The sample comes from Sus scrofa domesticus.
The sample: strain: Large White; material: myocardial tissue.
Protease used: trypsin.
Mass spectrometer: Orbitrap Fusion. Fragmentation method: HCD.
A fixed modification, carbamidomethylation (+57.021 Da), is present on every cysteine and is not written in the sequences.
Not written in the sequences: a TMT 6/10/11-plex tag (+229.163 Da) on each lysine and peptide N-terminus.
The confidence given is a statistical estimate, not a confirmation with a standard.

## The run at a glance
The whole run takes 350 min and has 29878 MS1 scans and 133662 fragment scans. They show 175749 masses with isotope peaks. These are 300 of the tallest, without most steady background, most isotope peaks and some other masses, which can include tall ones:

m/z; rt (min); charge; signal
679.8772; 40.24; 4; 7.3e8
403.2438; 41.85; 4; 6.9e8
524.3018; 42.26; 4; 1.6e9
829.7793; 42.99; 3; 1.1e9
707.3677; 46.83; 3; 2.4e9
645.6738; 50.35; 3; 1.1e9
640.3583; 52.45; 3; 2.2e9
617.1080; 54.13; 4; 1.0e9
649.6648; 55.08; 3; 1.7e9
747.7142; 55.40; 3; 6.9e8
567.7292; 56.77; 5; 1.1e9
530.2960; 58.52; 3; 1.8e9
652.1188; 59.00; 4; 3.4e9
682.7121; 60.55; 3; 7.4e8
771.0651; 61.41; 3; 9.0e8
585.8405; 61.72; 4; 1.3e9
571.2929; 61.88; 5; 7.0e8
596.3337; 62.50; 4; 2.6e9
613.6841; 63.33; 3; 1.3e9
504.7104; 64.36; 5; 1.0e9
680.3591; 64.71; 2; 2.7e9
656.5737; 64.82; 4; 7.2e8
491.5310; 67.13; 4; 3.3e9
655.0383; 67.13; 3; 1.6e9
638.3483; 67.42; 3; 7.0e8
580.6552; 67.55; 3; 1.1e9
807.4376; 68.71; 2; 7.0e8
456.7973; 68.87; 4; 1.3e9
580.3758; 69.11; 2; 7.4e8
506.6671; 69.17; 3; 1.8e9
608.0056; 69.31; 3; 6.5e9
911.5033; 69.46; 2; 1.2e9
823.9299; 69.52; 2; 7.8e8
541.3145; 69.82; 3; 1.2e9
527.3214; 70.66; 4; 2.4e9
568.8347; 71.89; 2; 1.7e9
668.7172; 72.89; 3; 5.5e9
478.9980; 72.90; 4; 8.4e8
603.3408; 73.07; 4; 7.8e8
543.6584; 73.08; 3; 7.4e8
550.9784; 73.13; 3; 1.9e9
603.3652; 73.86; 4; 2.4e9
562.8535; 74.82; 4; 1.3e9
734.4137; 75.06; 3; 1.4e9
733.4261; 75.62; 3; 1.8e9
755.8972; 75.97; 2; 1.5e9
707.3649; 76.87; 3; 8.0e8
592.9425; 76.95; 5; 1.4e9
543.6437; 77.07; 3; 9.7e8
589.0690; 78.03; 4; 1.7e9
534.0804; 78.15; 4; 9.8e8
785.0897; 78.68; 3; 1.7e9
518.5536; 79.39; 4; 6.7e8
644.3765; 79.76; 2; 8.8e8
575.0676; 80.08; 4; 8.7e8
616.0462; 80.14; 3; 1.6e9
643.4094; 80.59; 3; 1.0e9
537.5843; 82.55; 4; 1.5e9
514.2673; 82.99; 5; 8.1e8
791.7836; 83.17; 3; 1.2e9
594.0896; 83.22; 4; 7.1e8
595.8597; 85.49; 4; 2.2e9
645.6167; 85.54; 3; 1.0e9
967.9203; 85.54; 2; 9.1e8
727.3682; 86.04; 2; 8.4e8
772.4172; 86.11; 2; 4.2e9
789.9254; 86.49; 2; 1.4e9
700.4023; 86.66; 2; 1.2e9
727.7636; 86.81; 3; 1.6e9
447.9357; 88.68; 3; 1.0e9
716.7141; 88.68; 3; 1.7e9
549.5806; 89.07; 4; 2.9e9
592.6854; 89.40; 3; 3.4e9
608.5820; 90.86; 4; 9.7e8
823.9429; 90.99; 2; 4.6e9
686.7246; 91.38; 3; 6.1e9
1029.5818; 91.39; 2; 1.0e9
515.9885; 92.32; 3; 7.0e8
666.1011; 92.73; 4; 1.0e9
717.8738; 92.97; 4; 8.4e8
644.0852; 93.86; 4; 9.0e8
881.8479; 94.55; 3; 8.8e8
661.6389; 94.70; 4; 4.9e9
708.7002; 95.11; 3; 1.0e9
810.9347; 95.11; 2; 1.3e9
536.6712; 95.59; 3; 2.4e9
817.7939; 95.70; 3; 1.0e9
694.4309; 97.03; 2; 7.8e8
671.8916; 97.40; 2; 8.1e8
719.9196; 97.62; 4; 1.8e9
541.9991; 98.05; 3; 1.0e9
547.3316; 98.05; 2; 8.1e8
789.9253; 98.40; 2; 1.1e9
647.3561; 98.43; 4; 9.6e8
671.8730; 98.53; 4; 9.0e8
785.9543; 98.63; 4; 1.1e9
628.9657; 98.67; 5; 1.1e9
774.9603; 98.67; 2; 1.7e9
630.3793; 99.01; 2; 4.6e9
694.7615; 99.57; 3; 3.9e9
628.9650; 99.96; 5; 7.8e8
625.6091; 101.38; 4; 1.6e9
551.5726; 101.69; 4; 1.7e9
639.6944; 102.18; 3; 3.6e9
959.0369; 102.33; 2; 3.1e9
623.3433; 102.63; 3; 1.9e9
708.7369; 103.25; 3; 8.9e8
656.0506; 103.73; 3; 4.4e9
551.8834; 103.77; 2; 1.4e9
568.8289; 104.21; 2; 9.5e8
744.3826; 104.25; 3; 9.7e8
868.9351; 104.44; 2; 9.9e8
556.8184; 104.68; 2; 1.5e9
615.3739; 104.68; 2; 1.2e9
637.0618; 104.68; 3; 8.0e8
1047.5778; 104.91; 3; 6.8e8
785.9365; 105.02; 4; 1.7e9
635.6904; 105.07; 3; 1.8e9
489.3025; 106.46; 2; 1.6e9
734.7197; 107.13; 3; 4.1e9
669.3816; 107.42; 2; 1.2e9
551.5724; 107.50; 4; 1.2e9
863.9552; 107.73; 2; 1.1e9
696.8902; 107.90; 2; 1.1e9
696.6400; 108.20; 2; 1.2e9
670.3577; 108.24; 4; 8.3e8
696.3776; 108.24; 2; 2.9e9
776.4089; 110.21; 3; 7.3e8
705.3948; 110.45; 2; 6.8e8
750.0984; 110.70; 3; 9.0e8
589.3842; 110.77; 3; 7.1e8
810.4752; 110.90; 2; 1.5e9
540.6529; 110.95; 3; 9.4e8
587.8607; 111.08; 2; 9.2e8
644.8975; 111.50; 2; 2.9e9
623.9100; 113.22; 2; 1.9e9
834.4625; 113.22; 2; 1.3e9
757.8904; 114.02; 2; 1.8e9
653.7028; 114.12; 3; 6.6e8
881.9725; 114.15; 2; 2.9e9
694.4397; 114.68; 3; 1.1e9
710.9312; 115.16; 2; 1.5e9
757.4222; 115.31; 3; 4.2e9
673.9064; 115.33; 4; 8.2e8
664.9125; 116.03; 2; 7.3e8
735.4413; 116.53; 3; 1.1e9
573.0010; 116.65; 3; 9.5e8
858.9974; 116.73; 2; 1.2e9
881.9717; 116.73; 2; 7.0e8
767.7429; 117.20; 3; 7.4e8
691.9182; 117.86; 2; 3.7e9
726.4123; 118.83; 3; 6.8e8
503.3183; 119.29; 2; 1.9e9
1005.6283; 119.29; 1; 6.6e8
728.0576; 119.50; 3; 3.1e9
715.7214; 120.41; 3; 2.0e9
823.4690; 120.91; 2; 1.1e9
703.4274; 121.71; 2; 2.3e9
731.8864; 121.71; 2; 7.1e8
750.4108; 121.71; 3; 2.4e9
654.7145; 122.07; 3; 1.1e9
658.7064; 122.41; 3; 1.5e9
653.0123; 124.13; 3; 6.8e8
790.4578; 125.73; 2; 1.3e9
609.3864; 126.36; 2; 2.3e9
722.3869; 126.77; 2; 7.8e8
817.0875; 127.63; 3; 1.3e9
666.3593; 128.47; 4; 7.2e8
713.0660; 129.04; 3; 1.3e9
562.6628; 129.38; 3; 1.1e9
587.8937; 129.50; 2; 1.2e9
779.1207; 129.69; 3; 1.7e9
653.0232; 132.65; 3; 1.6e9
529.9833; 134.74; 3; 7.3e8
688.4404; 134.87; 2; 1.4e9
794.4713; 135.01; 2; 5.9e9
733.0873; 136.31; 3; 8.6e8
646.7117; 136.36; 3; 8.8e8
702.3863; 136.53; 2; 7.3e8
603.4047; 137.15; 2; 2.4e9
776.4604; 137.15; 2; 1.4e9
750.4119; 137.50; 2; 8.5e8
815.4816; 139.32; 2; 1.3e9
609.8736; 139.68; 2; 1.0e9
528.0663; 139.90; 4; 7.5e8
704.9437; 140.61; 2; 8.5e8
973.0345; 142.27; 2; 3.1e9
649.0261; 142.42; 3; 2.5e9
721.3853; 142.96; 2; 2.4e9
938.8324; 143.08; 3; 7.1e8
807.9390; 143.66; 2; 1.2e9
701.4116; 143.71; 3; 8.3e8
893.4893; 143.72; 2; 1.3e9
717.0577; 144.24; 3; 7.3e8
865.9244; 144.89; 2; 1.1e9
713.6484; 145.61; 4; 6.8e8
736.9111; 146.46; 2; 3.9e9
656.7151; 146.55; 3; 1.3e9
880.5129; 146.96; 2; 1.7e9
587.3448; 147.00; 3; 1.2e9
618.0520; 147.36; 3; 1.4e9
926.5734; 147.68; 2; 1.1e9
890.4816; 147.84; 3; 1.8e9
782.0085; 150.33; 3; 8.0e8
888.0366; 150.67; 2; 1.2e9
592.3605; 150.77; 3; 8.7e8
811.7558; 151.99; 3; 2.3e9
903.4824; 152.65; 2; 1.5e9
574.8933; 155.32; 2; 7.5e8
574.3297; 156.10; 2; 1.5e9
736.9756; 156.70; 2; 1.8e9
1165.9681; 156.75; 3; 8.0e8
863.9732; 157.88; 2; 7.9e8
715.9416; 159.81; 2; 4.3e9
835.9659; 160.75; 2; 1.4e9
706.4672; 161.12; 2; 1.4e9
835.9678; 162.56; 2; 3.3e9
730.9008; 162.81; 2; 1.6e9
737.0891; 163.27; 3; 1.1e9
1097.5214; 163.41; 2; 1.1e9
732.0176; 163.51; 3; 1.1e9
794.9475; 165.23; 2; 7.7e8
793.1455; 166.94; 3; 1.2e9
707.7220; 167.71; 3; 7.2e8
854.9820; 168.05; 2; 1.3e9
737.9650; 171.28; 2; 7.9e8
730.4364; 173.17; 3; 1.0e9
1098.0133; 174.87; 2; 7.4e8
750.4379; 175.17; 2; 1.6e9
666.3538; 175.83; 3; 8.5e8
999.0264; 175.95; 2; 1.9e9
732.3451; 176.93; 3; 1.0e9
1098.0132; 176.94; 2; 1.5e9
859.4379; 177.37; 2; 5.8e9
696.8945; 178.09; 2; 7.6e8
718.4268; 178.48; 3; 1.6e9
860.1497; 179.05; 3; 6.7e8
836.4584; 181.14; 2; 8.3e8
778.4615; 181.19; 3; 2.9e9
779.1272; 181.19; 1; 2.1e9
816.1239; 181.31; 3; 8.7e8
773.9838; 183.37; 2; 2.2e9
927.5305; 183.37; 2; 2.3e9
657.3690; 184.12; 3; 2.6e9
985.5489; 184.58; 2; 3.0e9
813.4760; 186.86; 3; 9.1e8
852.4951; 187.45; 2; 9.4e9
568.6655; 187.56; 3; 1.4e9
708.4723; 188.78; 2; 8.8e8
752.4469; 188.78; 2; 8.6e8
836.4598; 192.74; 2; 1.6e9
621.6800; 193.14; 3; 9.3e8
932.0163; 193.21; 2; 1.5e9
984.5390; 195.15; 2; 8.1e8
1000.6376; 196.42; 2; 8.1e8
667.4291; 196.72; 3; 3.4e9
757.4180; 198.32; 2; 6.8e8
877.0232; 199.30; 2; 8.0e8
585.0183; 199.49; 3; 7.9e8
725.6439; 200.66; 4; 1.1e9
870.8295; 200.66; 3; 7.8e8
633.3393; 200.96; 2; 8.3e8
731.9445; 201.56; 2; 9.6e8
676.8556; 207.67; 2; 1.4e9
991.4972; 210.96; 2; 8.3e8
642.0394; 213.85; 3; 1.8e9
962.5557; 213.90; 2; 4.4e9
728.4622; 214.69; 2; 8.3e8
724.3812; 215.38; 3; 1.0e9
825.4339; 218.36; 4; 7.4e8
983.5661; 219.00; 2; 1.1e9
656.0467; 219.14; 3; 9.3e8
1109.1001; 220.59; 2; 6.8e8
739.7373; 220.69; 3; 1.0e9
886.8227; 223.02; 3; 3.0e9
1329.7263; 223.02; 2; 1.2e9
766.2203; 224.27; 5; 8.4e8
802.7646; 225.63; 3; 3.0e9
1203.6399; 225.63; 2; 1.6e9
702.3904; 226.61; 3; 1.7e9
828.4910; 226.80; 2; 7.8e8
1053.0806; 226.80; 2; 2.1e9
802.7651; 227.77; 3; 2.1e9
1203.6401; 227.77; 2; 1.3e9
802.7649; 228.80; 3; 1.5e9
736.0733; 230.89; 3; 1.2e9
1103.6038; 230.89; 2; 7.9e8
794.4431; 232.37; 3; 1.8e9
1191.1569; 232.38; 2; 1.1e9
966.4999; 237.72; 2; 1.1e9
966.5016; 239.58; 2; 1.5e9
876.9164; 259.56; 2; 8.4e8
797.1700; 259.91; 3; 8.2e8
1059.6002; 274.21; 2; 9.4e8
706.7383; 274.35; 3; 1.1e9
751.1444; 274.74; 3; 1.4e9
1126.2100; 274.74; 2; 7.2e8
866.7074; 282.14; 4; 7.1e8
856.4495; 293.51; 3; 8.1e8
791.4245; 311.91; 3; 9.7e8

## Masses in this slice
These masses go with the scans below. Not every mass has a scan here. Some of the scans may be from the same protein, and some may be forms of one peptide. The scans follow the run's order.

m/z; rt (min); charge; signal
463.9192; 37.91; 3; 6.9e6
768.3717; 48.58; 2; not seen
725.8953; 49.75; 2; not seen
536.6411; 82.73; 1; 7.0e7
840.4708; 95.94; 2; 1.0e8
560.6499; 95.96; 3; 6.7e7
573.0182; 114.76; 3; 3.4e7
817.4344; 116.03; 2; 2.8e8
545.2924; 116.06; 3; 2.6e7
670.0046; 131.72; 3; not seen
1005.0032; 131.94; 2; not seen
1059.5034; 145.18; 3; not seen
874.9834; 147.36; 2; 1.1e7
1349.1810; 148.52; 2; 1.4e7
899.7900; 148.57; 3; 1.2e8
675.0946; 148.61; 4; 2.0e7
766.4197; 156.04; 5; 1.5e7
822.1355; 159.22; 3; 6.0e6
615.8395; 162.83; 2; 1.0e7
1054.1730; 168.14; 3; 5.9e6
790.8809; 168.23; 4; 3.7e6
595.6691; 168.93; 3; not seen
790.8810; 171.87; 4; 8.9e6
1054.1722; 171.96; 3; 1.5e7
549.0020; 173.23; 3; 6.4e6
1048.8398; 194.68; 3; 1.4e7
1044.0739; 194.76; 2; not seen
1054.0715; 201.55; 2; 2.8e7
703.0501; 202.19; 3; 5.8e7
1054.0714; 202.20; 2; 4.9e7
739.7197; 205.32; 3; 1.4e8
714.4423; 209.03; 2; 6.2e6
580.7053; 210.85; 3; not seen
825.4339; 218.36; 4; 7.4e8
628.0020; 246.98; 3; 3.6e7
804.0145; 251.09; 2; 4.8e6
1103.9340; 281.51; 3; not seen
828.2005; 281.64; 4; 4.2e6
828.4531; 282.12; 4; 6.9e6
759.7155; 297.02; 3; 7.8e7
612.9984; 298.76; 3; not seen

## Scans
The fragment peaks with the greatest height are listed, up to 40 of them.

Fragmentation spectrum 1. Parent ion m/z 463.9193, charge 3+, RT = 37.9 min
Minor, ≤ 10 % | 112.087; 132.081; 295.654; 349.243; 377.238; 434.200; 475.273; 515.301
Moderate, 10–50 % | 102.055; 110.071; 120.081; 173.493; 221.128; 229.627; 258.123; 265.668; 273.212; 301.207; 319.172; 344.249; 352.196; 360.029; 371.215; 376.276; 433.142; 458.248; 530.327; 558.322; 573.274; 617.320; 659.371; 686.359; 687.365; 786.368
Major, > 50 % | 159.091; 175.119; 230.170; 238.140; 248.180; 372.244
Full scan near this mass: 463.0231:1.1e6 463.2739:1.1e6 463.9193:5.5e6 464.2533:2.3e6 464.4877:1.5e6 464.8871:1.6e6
Peptide call: AAWEIDSGRR
Confidence: very strong
Source protein: Medium-chain specific acyl-CoA dehydrogenase, mitochondrial (ACADM, P41367)
Fragment assignments:
y(1)	175.12
y(4)	475.27
y(4)²⁺	238.14
y(5)²⁺	295.65
y(6)²⁺	352.20
b(1)	301.21
b(2)	372.24
b(3)	558.32
b(4)	687.37
y(3)-NH3	371.22
y(4)-NH3²⁺	229.63
y(5)-NH3	573.27
y(6)-NH3	686.36
a(1)	273.21
a(2)	344.25
a(3)	530.33
a(4)	659.37
parent-NH3³⁺	458.25
int. AW	258.12
immonium E	102.06
immonium R-NH3	112.09
immonium W	159.09
cleaved tag	230.17

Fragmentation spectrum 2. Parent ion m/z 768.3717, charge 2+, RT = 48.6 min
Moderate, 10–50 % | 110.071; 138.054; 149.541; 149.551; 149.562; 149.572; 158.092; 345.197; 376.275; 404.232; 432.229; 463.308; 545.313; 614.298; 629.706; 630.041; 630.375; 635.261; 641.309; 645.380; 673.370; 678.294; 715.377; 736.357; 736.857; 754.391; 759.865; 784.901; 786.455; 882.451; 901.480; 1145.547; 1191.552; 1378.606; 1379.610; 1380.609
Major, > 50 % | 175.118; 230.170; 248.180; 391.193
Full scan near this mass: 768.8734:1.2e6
Peptide call: DSIQLDEDSER
Confidence: very strong
Source protein: Cullin associated and neddylation dissociated 2 (putative) (CAND2, A0A8D1LCC4)
Fragment assignments:
y(1)	175.12
y(3)	391.19
y(5)	635.26
y(10)	1191.55
b(1)	345.20
b(2)	432.23
b(3)	545.31
b(4)	673.37
b(5)	786.46
b(6)	901.48
b(8)	1145.55
y(1)-NH3	158.09
a(2)	404.23
a(4)	645.38
parent-NH3²⁺	759.87
cleaved tag	230.17

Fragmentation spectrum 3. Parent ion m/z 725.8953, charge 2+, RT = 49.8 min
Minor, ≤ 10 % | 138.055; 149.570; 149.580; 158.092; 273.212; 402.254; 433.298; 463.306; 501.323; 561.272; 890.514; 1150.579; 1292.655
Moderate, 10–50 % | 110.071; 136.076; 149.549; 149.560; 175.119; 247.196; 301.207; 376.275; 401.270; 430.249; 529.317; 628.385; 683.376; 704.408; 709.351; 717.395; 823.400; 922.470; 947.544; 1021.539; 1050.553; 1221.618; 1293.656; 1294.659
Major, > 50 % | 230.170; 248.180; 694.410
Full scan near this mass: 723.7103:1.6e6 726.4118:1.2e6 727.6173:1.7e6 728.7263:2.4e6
Peptide call: AEVVVYGQGSGR
Confidence: very strong
Source protein: Small ribosomal subunit protein uS9m (MRPS9, I3LU08)
Fragment assignments:
y(1)	175.12
y(6)	561.27
y(8)	823.40
y(9)	922.47
y(10)	1021.54
y(11)	1150.58
b(1)	301.21
b(2)	430.25
b(3)	529.32
b(4)	628.39
b(6)	890.51
b(7)	947.54
y(1)-NH3	158.09
a(1)	273.21
a(2)	402.25
a(3)	501.32
immonium Y	136.08
cleaved tag	230.17

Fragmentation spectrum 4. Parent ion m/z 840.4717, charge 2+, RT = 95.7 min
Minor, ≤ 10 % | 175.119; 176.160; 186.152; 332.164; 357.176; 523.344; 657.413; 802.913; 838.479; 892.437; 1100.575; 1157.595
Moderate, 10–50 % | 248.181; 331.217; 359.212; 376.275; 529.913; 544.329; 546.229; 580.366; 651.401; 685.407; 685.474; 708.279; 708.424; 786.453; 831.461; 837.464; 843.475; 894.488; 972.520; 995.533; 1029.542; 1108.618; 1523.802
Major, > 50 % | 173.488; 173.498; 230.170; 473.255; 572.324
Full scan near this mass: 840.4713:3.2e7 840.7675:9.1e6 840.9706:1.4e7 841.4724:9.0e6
Peptide call: ENVLTGEGAGFK
Confidence: very strong
Source protein: Medium-chain specific acyl-CoA dehydrogenase, mitochondrial (ACADM, P41367)
Fragment assignments:
y(1)	376.28
y(2)	523.34
y(3)	580.37
y(4)	651.40
y(5)	708.42
y(6)	837.46
y(7)	894.49
y(8)	995.53
y(9)	1108.62
b(1)	359.21
b(2)	473.26
b(3)	572.32
b(4)	685.41
b(5)	786.45
b(6)	843.48
b(7)	972.52
b(8)	1029.54
b(9)	1100.58
b(10)	1157.60
a(1)	331.22
a(3)	544.33
a(4)	657.41
parent-H2O²⁺	831.46
cleaved tag	230.17

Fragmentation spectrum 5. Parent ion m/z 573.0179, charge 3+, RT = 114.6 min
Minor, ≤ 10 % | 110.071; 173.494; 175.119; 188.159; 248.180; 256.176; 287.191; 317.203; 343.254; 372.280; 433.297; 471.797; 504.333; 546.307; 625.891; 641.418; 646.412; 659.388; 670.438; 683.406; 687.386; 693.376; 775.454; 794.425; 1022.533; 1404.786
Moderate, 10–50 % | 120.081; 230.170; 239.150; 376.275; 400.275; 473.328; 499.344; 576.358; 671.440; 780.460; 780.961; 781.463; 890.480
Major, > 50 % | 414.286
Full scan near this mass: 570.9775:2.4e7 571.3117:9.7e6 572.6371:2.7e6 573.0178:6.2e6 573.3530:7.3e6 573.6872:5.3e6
Peptide call: GIVFEDVRVPK
Confidence: very strong
Source protein: Medium-chain specific acyl-CoA dehydrogenase, mitochondrial (ACADM, P41367)
Fragment assignments:
y(1)	376.28
y(2)	473.33
y(5)²⁺	414.29
y(6)²⁺	471.80
y(9)²⁺	659.39
b(1)	287.19
b(2)	400.28
b(3)	499.34
b(4)	646.41
b(5)	775.45
b(6)	890.48
a(2)	372.28
int. VR	256.18
immonium F	120.08
cleaved tag	230.17

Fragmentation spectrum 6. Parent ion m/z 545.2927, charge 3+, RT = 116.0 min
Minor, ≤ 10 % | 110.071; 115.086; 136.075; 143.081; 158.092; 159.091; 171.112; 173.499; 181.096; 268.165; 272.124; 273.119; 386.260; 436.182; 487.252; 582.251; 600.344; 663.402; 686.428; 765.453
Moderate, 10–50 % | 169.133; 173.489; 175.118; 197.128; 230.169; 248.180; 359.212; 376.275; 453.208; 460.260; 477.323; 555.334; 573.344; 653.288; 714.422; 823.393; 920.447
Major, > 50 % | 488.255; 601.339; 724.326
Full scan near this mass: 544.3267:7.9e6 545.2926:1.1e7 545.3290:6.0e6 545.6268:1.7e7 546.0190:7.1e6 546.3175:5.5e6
Peptide call: EEIIPVAAEYDR
Confidence: very strong
Source protein: Medium-chain specific acyl-CoA dehydrogenase, mitochondrial (ACADM, P41367)
Fragment assignments:
y(1)	175.12
y(3)	453.21
y(4)	582.25
y(5)	653.29
y(6)	724.33
y(7)	823.39
y(8)	920.45
b(1)	359.21
b(2)	488.26
b(3)	601.34
b(4)	714.42
y(1)-NH3	158.09
y(2)-NH3	273.12
y(3)-NH3	436.18
a(2)	460.26
a(3)	573.34
a(4)	686.43
int. AA-CO	115.09
int. AA	143.08
int. PV-CO	169.13
int. VA	171.11
int. PV	197.13
int. PVA	268.17
int. AAE	272.12
immonium Y	136.08
cleaved tag	230.17

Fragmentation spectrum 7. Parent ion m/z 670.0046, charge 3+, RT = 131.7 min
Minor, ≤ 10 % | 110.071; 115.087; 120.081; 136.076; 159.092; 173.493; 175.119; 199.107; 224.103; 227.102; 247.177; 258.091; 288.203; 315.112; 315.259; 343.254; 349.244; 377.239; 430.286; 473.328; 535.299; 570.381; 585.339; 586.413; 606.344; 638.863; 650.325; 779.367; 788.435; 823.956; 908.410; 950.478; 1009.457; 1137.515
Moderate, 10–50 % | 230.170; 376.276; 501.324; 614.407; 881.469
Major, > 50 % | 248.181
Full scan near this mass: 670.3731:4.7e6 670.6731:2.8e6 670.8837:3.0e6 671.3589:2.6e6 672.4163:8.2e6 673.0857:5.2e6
Peptide call: LSALPCGATEEDFVNR
Confidence: very strong
Source protein: Small ribosomal subunit protein uS9m (MRPS9, I3LU08)
Fragment assignments:
y(1)	175.12
y(4)	535.30
y(5)	650.33
y(6)	779.37
y(7)	908.41
y(8)	1009.46
y(10)	1137.52
b(1)	343.25
b(2)	430.29
b(3)	501.32
b(4)	614.41
a(1)	315.26
a(3)	473.33
a(4)	586.41
int. PCG	315.11
immonium F	120.08
cleaved tag	230.17

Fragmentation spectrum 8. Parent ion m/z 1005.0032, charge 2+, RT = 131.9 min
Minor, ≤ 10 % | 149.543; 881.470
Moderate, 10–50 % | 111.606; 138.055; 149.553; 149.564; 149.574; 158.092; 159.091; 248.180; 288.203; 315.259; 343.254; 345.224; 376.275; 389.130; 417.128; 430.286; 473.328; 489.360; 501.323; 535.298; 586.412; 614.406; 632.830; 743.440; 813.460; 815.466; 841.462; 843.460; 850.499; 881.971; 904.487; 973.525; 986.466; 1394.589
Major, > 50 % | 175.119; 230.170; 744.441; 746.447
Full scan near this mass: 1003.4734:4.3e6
Peptide call: LSALPCGATEEDFVNR at M+1
Confidence: strong
Source protein: Small ribosomal subunit protein uS9m (MRPS9, I3LU08)
Fragment assignments:
y(1)	175.12
y(4)	535.30
y(12)	1394.59
b(1)	343.25
b(2)	430.29
b(3)	501.32
b(4)	614.41
y(1)-NH3	158.09
a(1)	315.26
a(3)	473.33
a(4)	586.41
cleaved tag	230.17

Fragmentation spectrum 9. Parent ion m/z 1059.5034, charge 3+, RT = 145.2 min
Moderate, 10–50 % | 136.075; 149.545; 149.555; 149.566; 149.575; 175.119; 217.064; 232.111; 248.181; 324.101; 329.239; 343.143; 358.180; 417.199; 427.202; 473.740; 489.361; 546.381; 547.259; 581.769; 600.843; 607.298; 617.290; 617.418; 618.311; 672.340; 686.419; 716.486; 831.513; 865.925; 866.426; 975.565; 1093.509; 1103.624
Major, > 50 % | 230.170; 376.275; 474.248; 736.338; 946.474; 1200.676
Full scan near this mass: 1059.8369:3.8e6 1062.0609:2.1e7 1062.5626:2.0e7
Peptide call: M[+15.9949]TEEPLM[+15.9949]CAYCVTEPGAGSDVAGIK
Confidence: very strong
Source protein: Medium-chain specific acyl-CoA dehydrogenase, mitochondrial (ACADM, P41367)
Fragment assignments:
y(1)	376.28
y(2)	489.36
y(3)	546.38
y(4)	617.42
y(5)	716.49
y(6)	831.51
y(8)	975.57
y(10)	1103.62
y(11)	1200.68
y(11)²⁺	600.84
b(3)	607.30
b(4)	736.34
b(6)	946.47
b(7)	1093.51
b(4)-CH4SO	672.34
int. YC	324.10
int. PLM[+15.9949]	358.18
immonium Y	136.08
cleaved tag	230.17

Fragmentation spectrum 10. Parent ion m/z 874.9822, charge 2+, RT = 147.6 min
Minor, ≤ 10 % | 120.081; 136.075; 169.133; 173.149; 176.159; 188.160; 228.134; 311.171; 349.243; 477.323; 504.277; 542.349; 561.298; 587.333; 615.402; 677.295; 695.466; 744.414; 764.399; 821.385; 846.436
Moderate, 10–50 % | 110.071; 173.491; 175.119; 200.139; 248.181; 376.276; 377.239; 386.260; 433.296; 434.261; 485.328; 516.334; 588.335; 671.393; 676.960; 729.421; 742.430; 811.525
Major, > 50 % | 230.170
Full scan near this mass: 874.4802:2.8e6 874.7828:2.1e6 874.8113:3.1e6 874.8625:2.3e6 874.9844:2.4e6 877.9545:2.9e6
Peptide call: unknown

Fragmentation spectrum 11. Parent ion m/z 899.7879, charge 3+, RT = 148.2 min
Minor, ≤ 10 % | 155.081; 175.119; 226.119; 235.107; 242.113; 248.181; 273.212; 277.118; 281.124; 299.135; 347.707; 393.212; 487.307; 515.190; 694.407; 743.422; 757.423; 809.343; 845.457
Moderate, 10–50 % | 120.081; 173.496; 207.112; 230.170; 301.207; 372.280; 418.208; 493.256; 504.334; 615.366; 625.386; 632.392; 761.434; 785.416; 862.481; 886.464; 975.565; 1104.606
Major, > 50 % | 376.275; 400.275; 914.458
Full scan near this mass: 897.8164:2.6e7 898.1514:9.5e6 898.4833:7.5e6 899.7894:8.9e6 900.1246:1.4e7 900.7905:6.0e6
Peptide call: AVPQCEPGSGFSFELTEQQK
Confidence: very strong
Source protein: Medium-chain specific acyl-CoA dehydrogenase, mitochondrial (ACADM, P41367)
Fragment assignments:
y(1)	376.28
y(2)	504.33
y(3)	632.39
y(4)	761.43
y(5)	862.48
y(6)	975.57
y(7)	1104.61
b(1)	301.21
b(2)	400.28
b(4)	625.39
b(5)	785.42
b(6)	914.46
y(2)-NH3	487.31
y(3)-NH3	615.37
y(4)-H2O	743.42
y(5)-NH3	845.46
a(1)	273.21
a(2)	372.28
a(5)	757.42
a(6)	886.46
int. PG	155.08
int. FS-CO	207.11
int. PQ	226.12
int. FS	235.11
int. PGS	242.11
int. FE	277.12
int. PGSG	299.14
int. PQCE	515.19
immonium F	120.08
cleaved tag	230.17

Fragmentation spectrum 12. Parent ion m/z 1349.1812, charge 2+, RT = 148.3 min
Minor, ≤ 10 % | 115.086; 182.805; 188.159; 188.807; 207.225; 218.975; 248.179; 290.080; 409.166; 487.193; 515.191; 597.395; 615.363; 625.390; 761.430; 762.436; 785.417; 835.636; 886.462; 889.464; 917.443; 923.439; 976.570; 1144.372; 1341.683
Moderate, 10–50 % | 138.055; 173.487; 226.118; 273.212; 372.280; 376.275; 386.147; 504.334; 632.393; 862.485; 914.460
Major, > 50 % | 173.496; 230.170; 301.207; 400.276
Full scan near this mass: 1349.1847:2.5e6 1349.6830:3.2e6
Same neutral mass as scan 11, in a different charge state and at about the same time. Recurring here: that scan's b(4), b(5), b(6), y(1), y(2), y(3), y(4) and y(5).
Peptide call: AVPQCEPGSGFSFELTEQQK
Confidence: very strong
Source protein: Medium-chain specific acyl-CoA dehydrogenase, mitochondrial (ACADM, P41367)
Fragment assignments:
y(1)	376.28
y(2)	504.33
y(3)	632.39
y(4)	761.43
y(5)	862.49
b(1)	301.21
b(2)	400.28
b(4)	625.39
b(5)	785.42
b(6)	914.46
y(3)-NH3	615.36
a(1)	273.21
a(2)	372.28
a(4)	597.40
a(6)	886.46
int. PQ	226.12
int. CE	290.08
int. PQC	386.15
int. PQCE	515.19
cleaved tag	230.17

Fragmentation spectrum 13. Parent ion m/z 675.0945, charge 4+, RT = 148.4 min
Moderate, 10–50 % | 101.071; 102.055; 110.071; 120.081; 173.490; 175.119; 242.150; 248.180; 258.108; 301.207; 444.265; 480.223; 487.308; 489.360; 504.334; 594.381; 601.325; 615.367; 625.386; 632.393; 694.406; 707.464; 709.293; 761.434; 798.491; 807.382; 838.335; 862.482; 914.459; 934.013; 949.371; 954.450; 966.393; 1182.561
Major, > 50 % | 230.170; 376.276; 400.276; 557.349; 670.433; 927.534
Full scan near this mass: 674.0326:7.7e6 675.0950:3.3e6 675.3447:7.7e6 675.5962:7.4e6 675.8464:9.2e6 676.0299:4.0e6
Same neutral mass as scan 12, at another charge and at about the same time. The peaks in common include scan 12's b(2), b(4), b(6), y(1), y(2), y(3), y(4) and y(5).
Peptide call: AVPQCEPGSGFSFELTEQQK
Confidence: strong
Source protein: Medium-chain specific acyl-CoA dehydrogenase, mitochondrial (ACADM, P41367)
Fragment assignments:
y(1)	376.28
y(2)	504.33
y(3)	632.39
y(4)	761.43
y(5)	862.48
b(1)	301.21
b(2)	400.28
b(4)	625.39
b(6)	914.46
y(2)-NH3	487.31
y(3)-NH3	615.37
immonium Q	101.07
immonium E	102.06
immonium F	120.08
cleaved tag	230.17

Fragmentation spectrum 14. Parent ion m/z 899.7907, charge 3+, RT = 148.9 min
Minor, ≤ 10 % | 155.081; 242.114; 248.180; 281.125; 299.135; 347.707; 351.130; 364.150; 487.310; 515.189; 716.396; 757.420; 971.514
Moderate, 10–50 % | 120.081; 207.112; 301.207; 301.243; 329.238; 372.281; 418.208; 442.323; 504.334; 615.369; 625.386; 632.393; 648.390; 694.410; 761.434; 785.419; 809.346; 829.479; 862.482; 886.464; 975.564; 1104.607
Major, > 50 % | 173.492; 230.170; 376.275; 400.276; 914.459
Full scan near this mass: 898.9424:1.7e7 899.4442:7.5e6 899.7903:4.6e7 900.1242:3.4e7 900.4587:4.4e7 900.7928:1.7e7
The same neutral mass as scan 13, in a different charge state. Shared peaks include that scan's b(2), b(4), b(6), y(1), y(2), y(3), y(4) and y(5).
Peptide call: AVPQCEPGSGFSFELTEQQK
Confidence: very strong
Source protein: Medium-chain specific acyl-CoA dehydrogenase, mitochondrial (ACADM, P41367)
Fragment assignments:
y(1)	376.28
y(2)	504.33
y(3)	632.39
y(4)	761.43
y(5)	862.48
y(6)	975.56
y(7)	1104.61
b(1)	301.21
b(2)	400.28
b(4)	625.39
b(5)	785.42
b(6)	914.46
y(2)-NH3	487.31
y(3)-NH3	615.37
a(2)	372.28
a(5)	757.42
a(6)	886.46
int. PG	155.08
int. PGS	242.11
int. PGSG	299.14
int. SFE	364.15
int. PQCE	515.19
immonium F	120.08
cleaved tag	230.17

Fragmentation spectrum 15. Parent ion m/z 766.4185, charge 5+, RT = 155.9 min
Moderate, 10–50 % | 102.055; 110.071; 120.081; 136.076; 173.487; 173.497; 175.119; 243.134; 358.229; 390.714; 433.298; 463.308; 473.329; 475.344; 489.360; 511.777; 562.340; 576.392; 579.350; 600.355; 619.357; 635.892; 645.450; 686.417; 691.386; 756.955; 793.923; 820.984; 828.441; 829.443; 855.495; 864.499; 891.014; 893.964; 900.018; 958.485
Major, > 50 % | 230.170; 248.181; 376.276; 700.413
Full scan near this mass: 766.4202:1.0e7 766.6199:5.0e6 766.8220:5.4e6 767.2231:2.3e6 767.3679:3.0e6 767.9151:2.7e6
Peptide call: QAAAAAAARGSSPETGAAAM[+15.9949]AESIIIRVQSPDGVK at M+1
Confidence: weak
Other possibilities: QAAAAAAARGSSP[+15.9949]ETGAAAMAESIIIRVQSPDGVK at M+1 - very weak; QAAAAAAARGSSPETGAAAMAESIIIRVQSP[+15.9949]DGVK at M+1 - very weak
The site of the modification is ambiguous.
Source protein: Nuclear protein localization protein 4 homolog (NPLOC4, A0A286ZWG1), if the peptide is right
Fragment assignments for the leading candidate:
y(1)	376.28
y(2)	475.34
b(1)	358.23
b(8)	855.50
immonium E	102.06
cleaved tag	230.17

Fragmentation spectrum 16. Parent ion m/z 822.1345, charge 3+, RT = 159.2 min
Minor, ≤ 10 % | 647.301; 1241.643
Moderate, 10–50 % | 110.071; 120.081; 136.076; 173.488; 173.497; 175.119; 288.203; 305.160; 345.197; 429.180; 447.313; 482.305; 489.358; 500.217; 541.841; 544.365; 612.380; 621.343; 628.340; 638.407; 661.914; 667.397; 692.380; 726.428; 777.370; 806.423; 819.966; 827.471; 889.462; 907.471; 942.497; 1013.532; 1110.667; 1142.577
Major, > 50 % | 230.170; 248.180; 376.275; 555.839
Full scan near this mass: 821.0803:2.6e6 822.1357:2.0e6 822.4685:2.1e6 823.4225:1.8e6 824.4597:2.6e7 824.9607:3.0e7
Peptide call: KAFTGFIVEADTPGVQIGR
Confidence: very strong
Source protein: Medium-chain specific acyl-CoA dehydrogenase, mitochondrial (ACADM, P41367)
Fragment assignments:
y(1)	175.12
y(7)	726.43
y(8)	827.47
y(9)	942.50
y(10)	1013.53
y(11)	1142.58
y(12)	1241.64
b(5)²⁺	482.31
b(6)	1110.67
b(6)²⁺	555.84
b(7)²⁺	612.38
b(8)²⁺	661.91
immonium F	120.08
cleaved tag	230.17

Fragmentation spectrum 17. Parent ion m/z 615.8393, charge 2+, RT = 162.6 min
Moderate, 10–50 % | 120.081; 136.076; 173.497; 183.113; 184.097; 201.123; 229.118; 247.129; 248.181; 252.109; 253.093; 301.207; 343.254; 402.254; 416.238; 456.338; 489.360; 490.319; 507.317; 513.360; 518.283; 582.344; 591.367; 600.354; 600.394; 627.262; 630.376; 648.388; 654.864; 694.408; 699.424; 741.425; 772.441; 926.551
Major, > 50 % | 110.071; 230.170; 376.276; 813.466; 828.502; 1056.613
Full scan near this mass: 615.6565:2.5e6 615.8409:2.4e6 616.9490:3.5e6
Peptide call: unidentified

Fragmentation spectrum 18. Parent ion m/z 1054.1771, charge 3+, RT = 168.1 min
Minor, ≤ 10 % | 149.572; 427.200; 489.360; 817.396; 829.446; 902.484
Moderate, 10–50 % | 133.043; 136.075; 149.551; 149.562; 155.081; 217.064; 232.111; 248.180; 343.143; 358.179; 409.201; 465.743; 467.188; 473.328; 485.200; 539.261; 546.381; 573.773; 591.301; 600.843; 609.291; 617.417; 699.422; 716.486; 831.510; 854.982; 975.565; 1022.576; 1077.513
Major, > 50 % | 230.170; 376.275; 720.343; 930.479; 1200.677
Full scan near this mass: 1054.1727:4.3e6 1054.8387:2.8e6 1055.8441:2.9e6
Against scan 9, the neutral mass is about 15.98 Da lighter. Shared peaks include that scan's y(2), y(3), y(4), y(5), y(6), y(8), y(11) and y(11)²⁺. Moved by the same mass: scan 9's b(4) to 720.34, b(6) to 930.48, b(7) to 1077.51.
Peptide call: MTEEPLM[+15.9949]CAYCVTEPGAGSDVAGIK
Confidence: very strong
Source protein: Medium-chain specific acyl-CoA dehydrogenase, mitochondrial (ACADM, P41367)
Fragment assignments:
y(1)	376.28
y(2)	489.36
y(3)	546.38
y(4)	617.42
y(5)	716.49
y(6)	831.51
y(8)	975.57
y(11)	1200.68
y(11)²⁺	600.84
b(3)	591.30
b(4)	720.34
b(5)	817.40
b(6)	930.48
b(7)	1077.51
a(6)	902.48
int. PG	155.08
int. PLM[+15.9949]	358.18
int. PGAGSD	485.20
immonium C(cam)	133.04
immonium Y	136.08
cleaved tag	230.17

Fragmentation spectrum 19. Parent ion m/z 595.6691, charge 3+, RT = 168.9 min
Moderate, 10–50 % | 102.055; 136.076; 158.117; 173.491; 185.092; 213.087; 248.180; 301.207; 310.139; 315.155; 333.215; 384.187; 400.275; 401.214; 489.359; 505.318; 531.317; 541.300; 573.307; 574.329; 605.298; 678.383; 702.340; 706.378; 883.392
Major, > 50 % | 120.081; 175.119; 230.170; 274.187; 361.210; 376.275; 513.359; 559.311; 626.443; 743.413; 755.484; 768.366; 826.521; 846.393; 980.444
Peptide call: AVLLEALGSPSEDVR
Confidence: very strong
Source protein: Cullin associated and neddylation dissociated 2 (putative) (CAND2, A0A8D1LCC4)
Fragment assignments:
y(1)	175.12
y(2)	274.19
y(6)	702.34
y(8)	846.39
b(1)	301.21
b(2)	400.28
b(3)	513.36
b(4)	626.44
b(5)	755.48
b(6)	826.52
immonium E	102.06
cleaved tag	230.17
Probably co-isolated: MPTFPPDYGFPER, charge 3, m/z 594.96; its peaks: y(3) 401.21, b(3) 559.31, b(4) 706.38, y(6) 768.37, y(7) 883.39, y(8) 980.44

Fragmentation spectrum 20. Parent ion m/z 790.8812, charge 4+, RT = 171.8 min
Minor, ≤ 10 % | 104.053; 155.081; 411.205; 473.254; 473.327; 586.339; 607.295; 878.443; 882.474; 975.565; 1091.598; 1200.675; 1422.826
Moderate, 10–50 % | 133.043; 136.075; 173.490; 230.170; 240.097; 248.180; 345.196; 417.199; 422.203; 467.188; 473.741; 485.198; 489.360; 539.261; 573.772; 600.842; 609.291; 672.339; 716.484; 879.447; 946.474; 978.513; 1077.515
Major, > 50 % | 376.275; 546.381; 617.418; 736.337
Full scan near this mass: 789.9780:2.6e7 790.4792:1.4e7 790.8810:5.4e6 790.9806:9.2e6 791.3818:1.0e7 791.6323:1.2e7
The same neutral mass as scan 18, at another charge, but 4 min later. A modification may sit on another residue here, which would move the fragments between the two sites. The peaks in common include that scan's y(1), y(2), y(3), y(4), y(5), y(8), y(11) and y(11)²⁺.
Peptide call: M[+15.9949]TEEPLMCAYCVTEPGAGSDVAGIK
Confidence: strong
Source protein: Medium-chain specific acyl-CoA dehydrogenase, mitochondrial (ACADM, P41367)
Fragment assignments:
y(1)	376.28
y(2)	489.36
y(3)	546.38
y(4)	617.42
y(5)	716.48
y(8)	975.57
y(11)	1200.68
y(11)²⁺	600.84
b(3)	607.30
b(4)	736.34
b(6)	946.47
b(7)	1077.52
b(4)-CH4SO	672.34
b(6)-CH4SO	882.47
int. PG	155.08
int. PGAGSD	485.20
immonium M	104.05
immonium C(cam)	133.04
immonium Y	136.08
cleaved tag	230.17

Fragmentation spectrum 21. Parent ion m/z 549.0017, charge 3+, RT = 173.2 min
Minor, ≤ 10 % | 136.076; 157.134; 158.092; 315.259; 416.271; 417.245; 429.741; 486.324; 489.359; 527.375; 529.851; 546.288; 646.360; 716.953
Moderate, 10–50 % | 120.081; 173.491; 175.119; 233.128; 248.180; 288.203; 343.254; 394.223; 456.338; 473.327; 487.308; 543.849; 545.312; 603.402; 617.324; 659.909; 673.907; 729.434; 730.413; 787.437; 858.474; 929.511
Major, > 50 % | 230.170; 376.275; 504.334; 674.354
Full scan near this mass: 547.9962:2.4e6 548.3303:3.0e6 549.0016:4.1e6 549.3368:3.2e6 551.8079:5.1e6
Peptide call: SVEEIAALVQK
Confidence: very strong
Source protein: Large ribosomal subunit protein mL43 (MRPL43, A0A5G2QI11)
Fragment assignments:
y(1)	376.28
y(2)	504.33
y(3)	603.40
y(7)²⁺	486.32
b(2)	416.27
b(3)	545.31
b(4)	674.35
b(5)	787.44
b(6)	858.47
b(7)	929.51
y(2)-NH3	487.31
a(4)	646.36
cleaved tag	230.17

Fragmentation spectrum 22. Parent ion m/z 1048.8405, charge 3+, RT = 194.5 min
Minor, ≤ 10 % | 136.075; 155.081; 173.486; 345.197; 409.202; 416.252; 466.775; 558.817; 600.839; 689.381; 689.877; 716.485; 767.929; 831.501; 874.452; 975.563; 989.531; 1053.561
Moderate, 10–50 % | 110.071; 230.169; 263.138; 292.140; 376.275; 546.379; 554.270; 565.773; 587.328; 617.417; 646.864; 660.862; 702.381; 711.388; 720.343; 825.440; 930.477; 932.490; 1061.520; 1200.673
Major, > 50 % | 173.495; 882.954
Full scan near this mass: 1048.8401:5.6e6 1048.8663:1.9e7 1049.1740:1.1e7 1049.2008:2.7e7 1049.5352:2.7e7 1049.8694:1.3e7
Against scan 20, this peptide measures about 16.00 Da lighter. Recurring here: scan 20's y(1), y(3), y(4), y(5), y(8), y(11) and y(11)²⁺. Moved by the same mass: that scan's b(4) to 720.34, b(6) to 930.48, b(7) to 1061.52.
Peptide call: MTEEPLMCAYCVTEPGAGSDVAGIK
Confidence: strong
Source protein: Medium-chain specific acyl-CoA dehydrogenase, mitochondrial (ACADM, P41367)
Fragment assignments:
y(1)	376.28
y(3)	546.38
y(4)	617.42
y(5)	716.49
y(8)	975.56
y(11)	1200.67
y(11)²⁺	600.84
b(4)	720.34
b(6)	930.48
b(7)	1061.52
immonium Y	136.08
cleaved tag	230.17

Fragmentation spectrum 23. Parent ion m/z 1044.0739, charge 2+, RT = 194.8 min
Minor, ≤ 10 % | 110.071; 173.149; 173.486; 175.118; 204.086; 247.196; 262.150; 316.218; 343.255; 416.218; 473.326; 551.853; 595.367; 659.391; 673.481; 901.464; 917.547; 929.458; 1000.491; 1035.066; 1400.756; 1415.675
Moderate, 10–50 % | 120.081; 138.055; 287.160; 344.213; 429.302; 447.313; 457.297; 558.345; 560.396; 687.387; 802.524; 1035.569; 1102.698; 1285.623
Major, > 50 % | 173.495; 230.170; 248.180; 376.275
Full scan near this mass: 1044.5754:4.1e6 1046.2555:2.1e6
Peptide call: none found

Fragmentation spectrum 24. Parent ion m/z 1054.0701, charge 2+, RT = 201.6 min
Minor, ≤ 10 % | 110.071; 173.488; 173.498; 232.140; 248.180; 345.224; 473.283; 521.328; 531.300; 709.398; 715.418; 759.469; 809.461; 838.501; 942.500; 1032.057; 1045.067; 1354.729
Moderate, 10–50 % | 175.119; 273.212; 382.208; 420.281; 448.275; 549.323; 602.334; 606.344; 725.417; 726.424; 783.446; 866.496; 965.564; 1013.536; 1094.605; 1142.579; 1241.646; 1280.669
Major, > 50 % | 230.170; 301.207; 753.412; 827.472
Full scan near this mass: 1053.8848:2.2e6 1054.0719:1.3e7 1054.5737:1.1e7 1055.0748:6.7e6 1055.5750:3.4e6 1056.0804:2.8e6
Against scan 16, the neutral mass is about 357.26 Da lighter. Recurring here: that scan's y(1), y(7), y(8), y(9), y(10), y(11) and y(12). Moved by the same mass: that scan's b(6) to 753.41 (b(5) here).
Peptide call: AFTGFIVEADTPGVQIGR
Confidence: very strong
Source protein: Medium-chain specific acyl-CoA dehydrogenase, mitochondrial (ACADM, P41367)
Fragment assignments:
y(1)	175.12
y(2)	232.14
y(3)	345.22
y(4)	473.28
y(7)	726.42
y(8)	827.47
y(9)	942.50
y(10)	1013.54
y(11)	1142.58
y(12)	1241.65
y(13)	1354.73
b(1)	301.21
b(2)	448.28
b(3)	549.32
b(4)	606.34
b(5)	753.41
b(6)	866.50
b(7)	965.56
b(8)	1094.61
b(10)	1280.67
y(7)-NH3	709.40
y(8)-H2O	809.46
a(1)	273.21
a(2)	420.28
a(3)	521.33
a(5)	725.42
a(6)	838.50
parent-H2O²⁺	1045.07
int. PGVQ	382.21
cleaved tag	230.17

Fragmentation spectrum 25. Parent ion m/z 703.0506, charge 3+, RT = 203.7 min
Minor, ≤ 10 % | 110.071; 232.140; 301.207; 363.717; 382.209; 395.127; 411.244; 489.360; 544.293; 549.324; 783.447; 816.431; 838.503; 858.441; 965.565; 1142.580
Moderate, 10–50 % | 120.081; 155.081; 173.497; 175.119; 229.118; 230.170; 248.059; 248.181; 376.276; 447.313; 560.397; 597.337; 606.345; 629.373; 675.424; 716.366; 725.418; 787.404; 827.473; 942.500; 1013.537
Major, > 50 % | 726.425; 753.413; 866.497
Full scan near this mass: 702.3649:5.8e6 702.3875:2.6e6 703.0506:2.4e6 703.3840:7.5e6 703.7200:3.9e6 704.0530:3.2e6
Same neutral mass as scan 24, at another charge, but 2 min later. Shared peaks include that scan's b(7), y(1), y(2), y(7), y(8), y(9), y(10) and y(11).
Peptide call: AFTGFIVEADTPGVQIGR
Confidence: very strong
Source protein: Medium-chain specific acyl-CoA dehydrogenase, mitochondrial (ACADM, P41367)
Fragment assignments:
y(1)	175.12
y(2)	232.14
y(6)	629.37
y(7)	726.43
y(7)²⁺	363.72
y(8)	827.47
y(9)	942.50
y(10)	1013.54
y(11)	1142.58
b(1)	301.21
b(3)	549.32
b(4)	606.35
b(5)	753.41
b(6)	866.50
b(7)	965.57
a(5)	725.42
a(6)	838.50
int. PG	155.08
int. VE	229.12
int. PGVQ	382.21
immonium F	120.08
cleaved tag	230.17

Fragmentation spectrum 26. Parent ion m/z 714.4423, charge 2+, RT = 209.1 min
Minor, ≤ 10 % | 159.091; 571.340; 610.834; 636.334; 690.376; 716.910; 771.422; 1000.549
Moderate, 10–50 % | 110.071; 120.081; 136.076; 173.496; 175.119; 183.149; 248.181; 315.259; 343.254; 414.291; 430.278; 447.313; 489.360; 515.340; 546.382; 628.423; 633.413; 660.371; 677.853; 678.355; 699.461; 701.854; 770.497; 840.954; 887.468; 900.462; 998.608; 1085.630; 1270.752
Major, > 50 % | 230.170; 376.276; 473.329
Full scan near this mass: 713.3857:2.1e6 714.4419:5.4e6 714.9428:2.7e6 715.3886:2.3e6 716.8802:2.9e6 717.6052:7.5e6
Peptide call: LATLAALDALAR
Confidence: very strong
Source protein: Cullin associated and neddylation dissociated 2 (putative) (CAND2, A0A8D1LCC4)
Fragment assignments:
y(1)	175.12
y(4)	430.28
y(11)	1085.63
b(1)	343.25
b(2)	414.29
b(3)	515.34
b(4)	628.42
b(5)	699.46
b(6)	770.50
b(8)	998.61
a(1)	315.26
cleaved tag	230.17

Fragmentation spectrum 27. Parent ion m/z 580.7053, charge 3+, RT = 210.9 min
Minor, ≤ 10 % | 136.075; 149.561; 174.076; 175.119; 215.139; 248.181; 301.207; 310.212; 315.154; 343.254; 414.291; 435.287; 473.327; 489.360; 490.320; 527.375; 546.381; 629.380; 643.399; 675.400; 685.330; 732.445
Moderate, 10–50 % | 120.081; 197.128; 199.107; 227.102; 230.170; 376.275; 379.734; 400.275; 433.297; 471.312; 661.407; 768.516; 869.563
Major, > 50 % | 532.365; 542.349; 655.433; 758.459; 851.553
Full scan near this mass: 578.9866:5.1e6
Peptide call: AVAALLTIPEVGK
Confidence: very strong
Source protein: Cullin associated and neddylation dissociated 2 (putative) (CAND2, A0A8D1LCC4)
Fragment assignments:
y(1)	376.28
y(2)	433.30
y(3)	532.37
y(4)	661.41
y(5)	758.46
y(5)²⁺	379.73
b(1)	301.21
b(2)	400.28
b(3)	471.31
b(4)	542.35
b(5)	655.43
b(6)	768.52
b(7)	869.56
y(4)-H2O	643.40
b(7)-H2O	851.55
int. LT-H2O	197.13
int. PE-CO	199.11
int. LT	215.14
int. PE	227.10
cleaved tag	230.17

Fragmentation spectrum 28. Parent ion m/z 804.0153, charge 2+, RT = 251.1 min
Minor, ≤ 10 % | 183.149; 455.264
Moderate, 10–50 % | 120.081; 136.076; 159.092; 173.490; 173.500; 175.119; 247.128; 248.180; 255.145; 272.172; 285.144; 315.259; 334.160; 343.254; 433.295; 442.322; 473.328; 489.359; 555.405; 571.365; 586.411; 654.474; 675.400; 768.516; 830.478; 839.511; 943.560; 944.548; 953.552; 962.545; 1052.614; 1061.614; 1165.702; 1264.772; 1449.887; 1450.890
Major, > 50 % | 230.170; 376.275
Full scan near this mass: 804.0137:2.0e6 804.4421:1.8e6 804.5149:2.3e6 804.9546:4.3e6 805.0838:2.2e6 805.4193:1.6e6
Peptide call: LVLVNPPFLLPR
Confidence: very strong
Source protein: Cullin associated and neddylation dissociated 2 (putative) (CAND2, A0A8D1LCC4)
Fragment assignments:
y(1)	175.12
y(2)	272.17
y(7)	839.51
y(8)	953.55
y(9)	1052.61
y(10)	1165.70
y(11)	1264.77
b(1)	343.25
b(2)	442.32
b(3)	555.41
b(4)	654.47
b(5)	768.52
y(2)-NH3	255.15
a(1)	315.26
int. PPFL	455.26
immonium F	120.08
cleaved tag	230.17

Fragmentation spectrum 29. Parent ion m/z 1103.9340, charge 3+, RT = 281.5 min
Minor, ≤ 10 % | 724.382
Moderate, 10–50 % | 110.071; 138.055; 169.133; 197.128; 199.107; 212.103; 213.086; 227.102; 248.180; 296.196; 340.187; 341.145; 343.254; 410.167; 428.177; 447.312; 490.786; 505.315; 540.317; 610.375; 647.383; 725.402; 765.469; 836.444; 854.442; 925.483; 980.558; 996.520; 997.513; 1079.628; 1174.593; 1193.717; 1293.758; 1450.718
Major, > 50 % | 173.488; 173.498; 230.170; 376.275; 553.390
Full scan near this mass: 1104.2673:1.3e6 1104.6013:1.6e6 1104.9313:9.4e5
Peptide call: LPIPDSQVITINPELPVEEAAEDYAK
Confidence: very strong
Source protein: 6-phosphogluconolactonase (PGLS, A0A4X1UGK7)
Fragment assignments:
y(1)	376.28
y(2)	447.31
y(3)	610.38
y(4)	725.40
y(5)	854.44
y(6)	925.48
y(7)	996.52
y(11)	1450.72
b(1)	343.25
b(3)	553.39
b(5)	765.47
b(7)	980.56
b(8)	1079.63
b(10)	1293.76
int. PV-CO	169.13
int. PV	197.13
int. PE-CO	199.11
int. NP	212.10
int. PD	213.09
int. PE	227.10
int. PEL	340.19
int. NPE	341.15
int. PDSQ	428.18
cleaved tag	230.17

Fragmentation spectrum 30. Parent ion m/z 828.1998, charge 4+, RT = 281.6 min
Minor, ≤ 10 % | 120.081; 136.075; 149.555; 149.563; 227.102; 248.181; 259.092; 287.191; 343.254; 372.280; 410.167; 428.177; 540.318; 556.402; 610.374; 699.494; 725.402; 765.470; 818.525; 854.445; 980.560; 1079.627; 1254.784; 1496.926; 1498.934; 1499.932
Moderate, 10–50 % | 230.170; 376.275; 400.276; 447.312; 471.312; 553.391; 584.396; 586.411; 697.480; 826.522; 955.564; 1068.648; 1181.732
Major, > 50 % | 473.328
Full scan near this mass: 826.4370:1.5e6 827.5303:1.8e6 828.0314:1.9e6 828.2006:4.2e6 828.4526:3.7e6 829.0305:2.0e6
The same neutral mass as scan 29, in a different charge state and at about the same time. Recurring here: scan 29's b(5), b(7), b(8), y(1), y(2), y(3), y(4) and y(5).
Peptide call: LPIPDSQVITINPELPVEEAAEDYAK
Confidence: strong
Source protein: 6-phosphogluconolactonase (PGLS, A0A4X1UGK7)
Fragment assignments:
y(1)	376.28
y(2)	447.31
y(3)	610.37
y(4)	725.40
y(5)	854.45
b(1)	343.25
b(3)	553.39
b(5)	765.47
b(7)	980.56
b(8)	1079.63
int. PDSQ	428.18
immonium Y	136.08
cleaved tag	230.17
Probably co-isolated: GLALLEELLPK, charge 2, m/z 827.53; its peaks: b(2) 400.28, b(3) 471.31, y(2) 473.33, b(4) 584.40, y(3) 586.41, b(5) 697.48, y(4) 699.49, b(6) 826.52, b(7) 955.56, b(8) 1068.65, b(9) 1181.73, y(9) 1254.78

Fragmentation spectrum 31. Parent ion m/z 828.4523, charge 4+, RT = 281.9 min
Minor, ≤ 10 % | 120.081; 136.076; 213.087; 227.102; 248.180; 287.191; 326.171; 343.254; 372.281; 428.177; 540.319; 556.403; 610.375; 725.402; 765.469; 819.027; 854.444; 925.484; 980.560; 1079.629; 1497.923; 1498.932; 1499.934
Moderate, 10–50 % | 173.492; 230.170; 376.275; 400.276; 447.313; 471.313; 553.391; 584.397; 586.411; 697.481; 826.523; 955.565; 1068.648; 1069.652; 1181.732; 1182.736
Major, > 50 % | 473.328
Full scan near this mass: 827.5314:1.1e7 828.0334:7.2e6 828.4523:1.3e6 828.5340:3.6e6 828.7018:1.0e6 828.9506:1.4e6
Peptide call: LPIPDSQVITINPELPVEEAAEDYAK at M+1
Confidence: strong
Source protein: 6-phosphogluconolactonase (PGLS, A0A4X1UGK7)
Fragment assignments:
y(1)	376.28
y(2)	447.31
y(3)	610.38
y(4)	725.40
y(5)	854.44
y(6)	925.48
b(1)	343.25
b(3)	553.39
b(5)	765.47
b(7)	980.56
b(8)	1079.63
int. IPD	326.17
int. PDSQ	428.18
immonium Y	136.08
cleaved tag	230.17

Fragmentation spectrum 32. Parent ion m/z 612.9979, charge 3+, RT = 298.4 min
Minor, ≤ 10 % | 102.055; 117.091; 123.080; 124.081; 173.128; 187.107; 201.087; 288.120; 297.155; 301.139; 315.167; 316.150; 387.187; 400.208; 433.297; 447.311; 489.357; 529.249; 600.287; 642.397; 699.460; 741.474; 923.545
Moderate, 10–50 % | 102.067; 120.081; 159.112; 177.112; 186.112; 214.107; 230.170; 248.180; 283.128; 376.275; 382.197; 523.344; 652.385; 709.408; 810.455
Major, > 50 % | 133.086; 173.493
Peptide call: unassigned

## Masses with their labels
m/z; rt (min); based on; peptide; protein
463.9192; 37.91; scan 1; AAWEIDSGRR; ACADM
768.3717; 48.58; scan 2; DSIQLDEDSER; CAND2
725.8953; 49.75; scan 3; AEVVVYGQGSGR; MRPS9
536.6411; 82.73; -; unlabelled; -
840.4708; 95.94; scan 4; ENVLTGEGAGFK; ACADM
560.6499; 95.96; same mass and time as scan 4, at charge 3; ENVLTGEGAGFK; ACADM
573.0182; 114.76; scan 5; GIVFEDVRVPK; ACADM
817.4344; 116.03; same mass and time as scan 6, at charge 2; EEIIPVAAEYDR; ACADM
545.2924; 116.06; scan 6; EEIIPVAAEYDR; ACADM
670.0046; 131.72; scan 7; LSALPCGATEEDFVNR; MRPS9
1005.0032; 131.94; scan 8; LSALPCGATEEDFVNR at M+1; MRPS9
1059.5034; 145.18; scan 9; M[+15.9949]TEEPLM[+15.9949]CAYCVTEPGAGSDVAGIK; ACADM
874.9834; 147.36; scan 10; unlabelled; -
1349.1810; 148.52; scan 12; AVPQCEPGSGFSFELTEQQK; ACADM
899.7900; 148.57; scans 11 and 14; AVPQCEPGSGFSFELTEQQK; ACADM
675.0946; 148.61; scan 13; AVPQCEPGSGFSFELTEQQK; ACADM
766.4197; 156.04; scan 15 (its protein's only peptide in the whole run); QAAAAAAARGSSPETGAAAM[+15.9949]AESIIIRVQSPDGVK at M+1 (only a guess); NPLOC4, if the peptide is right (rests on one peptide)
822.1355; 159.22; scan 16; KAFTGFIVEADTPGVQIGR; ACADM
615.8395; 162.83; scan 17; unlabelled; -
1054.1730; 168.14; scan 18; MTEEPLM[+15.9949]CAYCVTEPGAGSDVAGIK; ACADM
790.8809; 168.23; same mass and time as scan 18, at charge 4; MTEEPLM[+15.9949]CAYCVTEPGAGSDVAGIK; ACADM
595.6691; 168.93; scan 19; AVLLEALGSPSEDVR; CAND2
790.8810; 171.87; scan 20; M[+15.9949]TEEPLMCAYCVTEPGAGSDVAGIK; ACADM
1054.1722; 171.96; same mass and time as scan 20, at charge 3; M[+15.9949]TEEPLMCAYCVTEPGAGSDVAGIK; ACADM
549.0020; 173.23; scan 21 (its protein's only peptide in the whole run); SVEEIAALVQK; MRPL43 (rests on one peptide)
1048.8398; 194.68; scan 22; MTEEPLMCAYCVTEPGAGSDVAGIK; ACADM
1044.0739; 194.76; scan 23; unlabelled; -
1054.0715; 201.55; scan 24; AFTGFIVEADTPGVQIGR; ACADM
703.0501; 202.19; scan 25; AFTGFIVEADTPGVQIGR; ACADM
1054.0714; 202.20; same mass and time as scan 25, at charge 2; AFTGFIVEADTPGVQIGR; ACADM
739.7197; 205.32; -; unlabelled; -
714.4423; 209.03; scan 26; LATLAALDALAR; CAND2
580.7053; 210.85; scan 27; AVAALLTIPEVGK; CAND2
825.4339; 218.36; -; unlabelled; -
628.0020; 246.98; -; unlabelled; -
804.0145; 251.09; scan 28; LVLVNPPFLLPR; CAND2
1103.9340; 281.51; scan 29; LPIPDSQVITINPELPVEEAAEDYAK; PGLS
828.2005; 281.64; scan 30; LPIPDSQVITINPELPVEEAAEDYAK; PGLS
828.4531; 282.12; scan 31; LPIPDSQVITINPELPVEEAAEDYAK at M+1; PGLS
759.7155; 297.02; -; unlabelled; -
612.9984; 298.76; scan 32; unlabelled; -

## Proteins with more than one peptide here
- Scans 1, 4, 5, 6, 9, 11, 12, 13, 14, 16, 18, 20, 22, 24 and 25: 8 peptides of Medium-chain specific acyl-CoA dehydrogenase, mitochondrial (ACADM, P41367). These scans cover residues 27-46, 58-69, 149-173, 217-235, 249-271 and 340-349 of its 421 residues.
- Scans 2, 19, 26, 27 and 28: 5 peptides of Cullin associated and neddylation dissociated 2 (putative) (CAND2, A0A8D1LCC4). These scans cover residues 114-124, 747-758, 941-955, 1040-1051 and 1261-1273 of its 1313 residues.
- Scans 3, 7 and 8: 2 peptides of Small ribosomal subunit protein uS9m (MRPS9, I3LU08). These scans cover residues 229-244 and 282-293 of its 397 residues.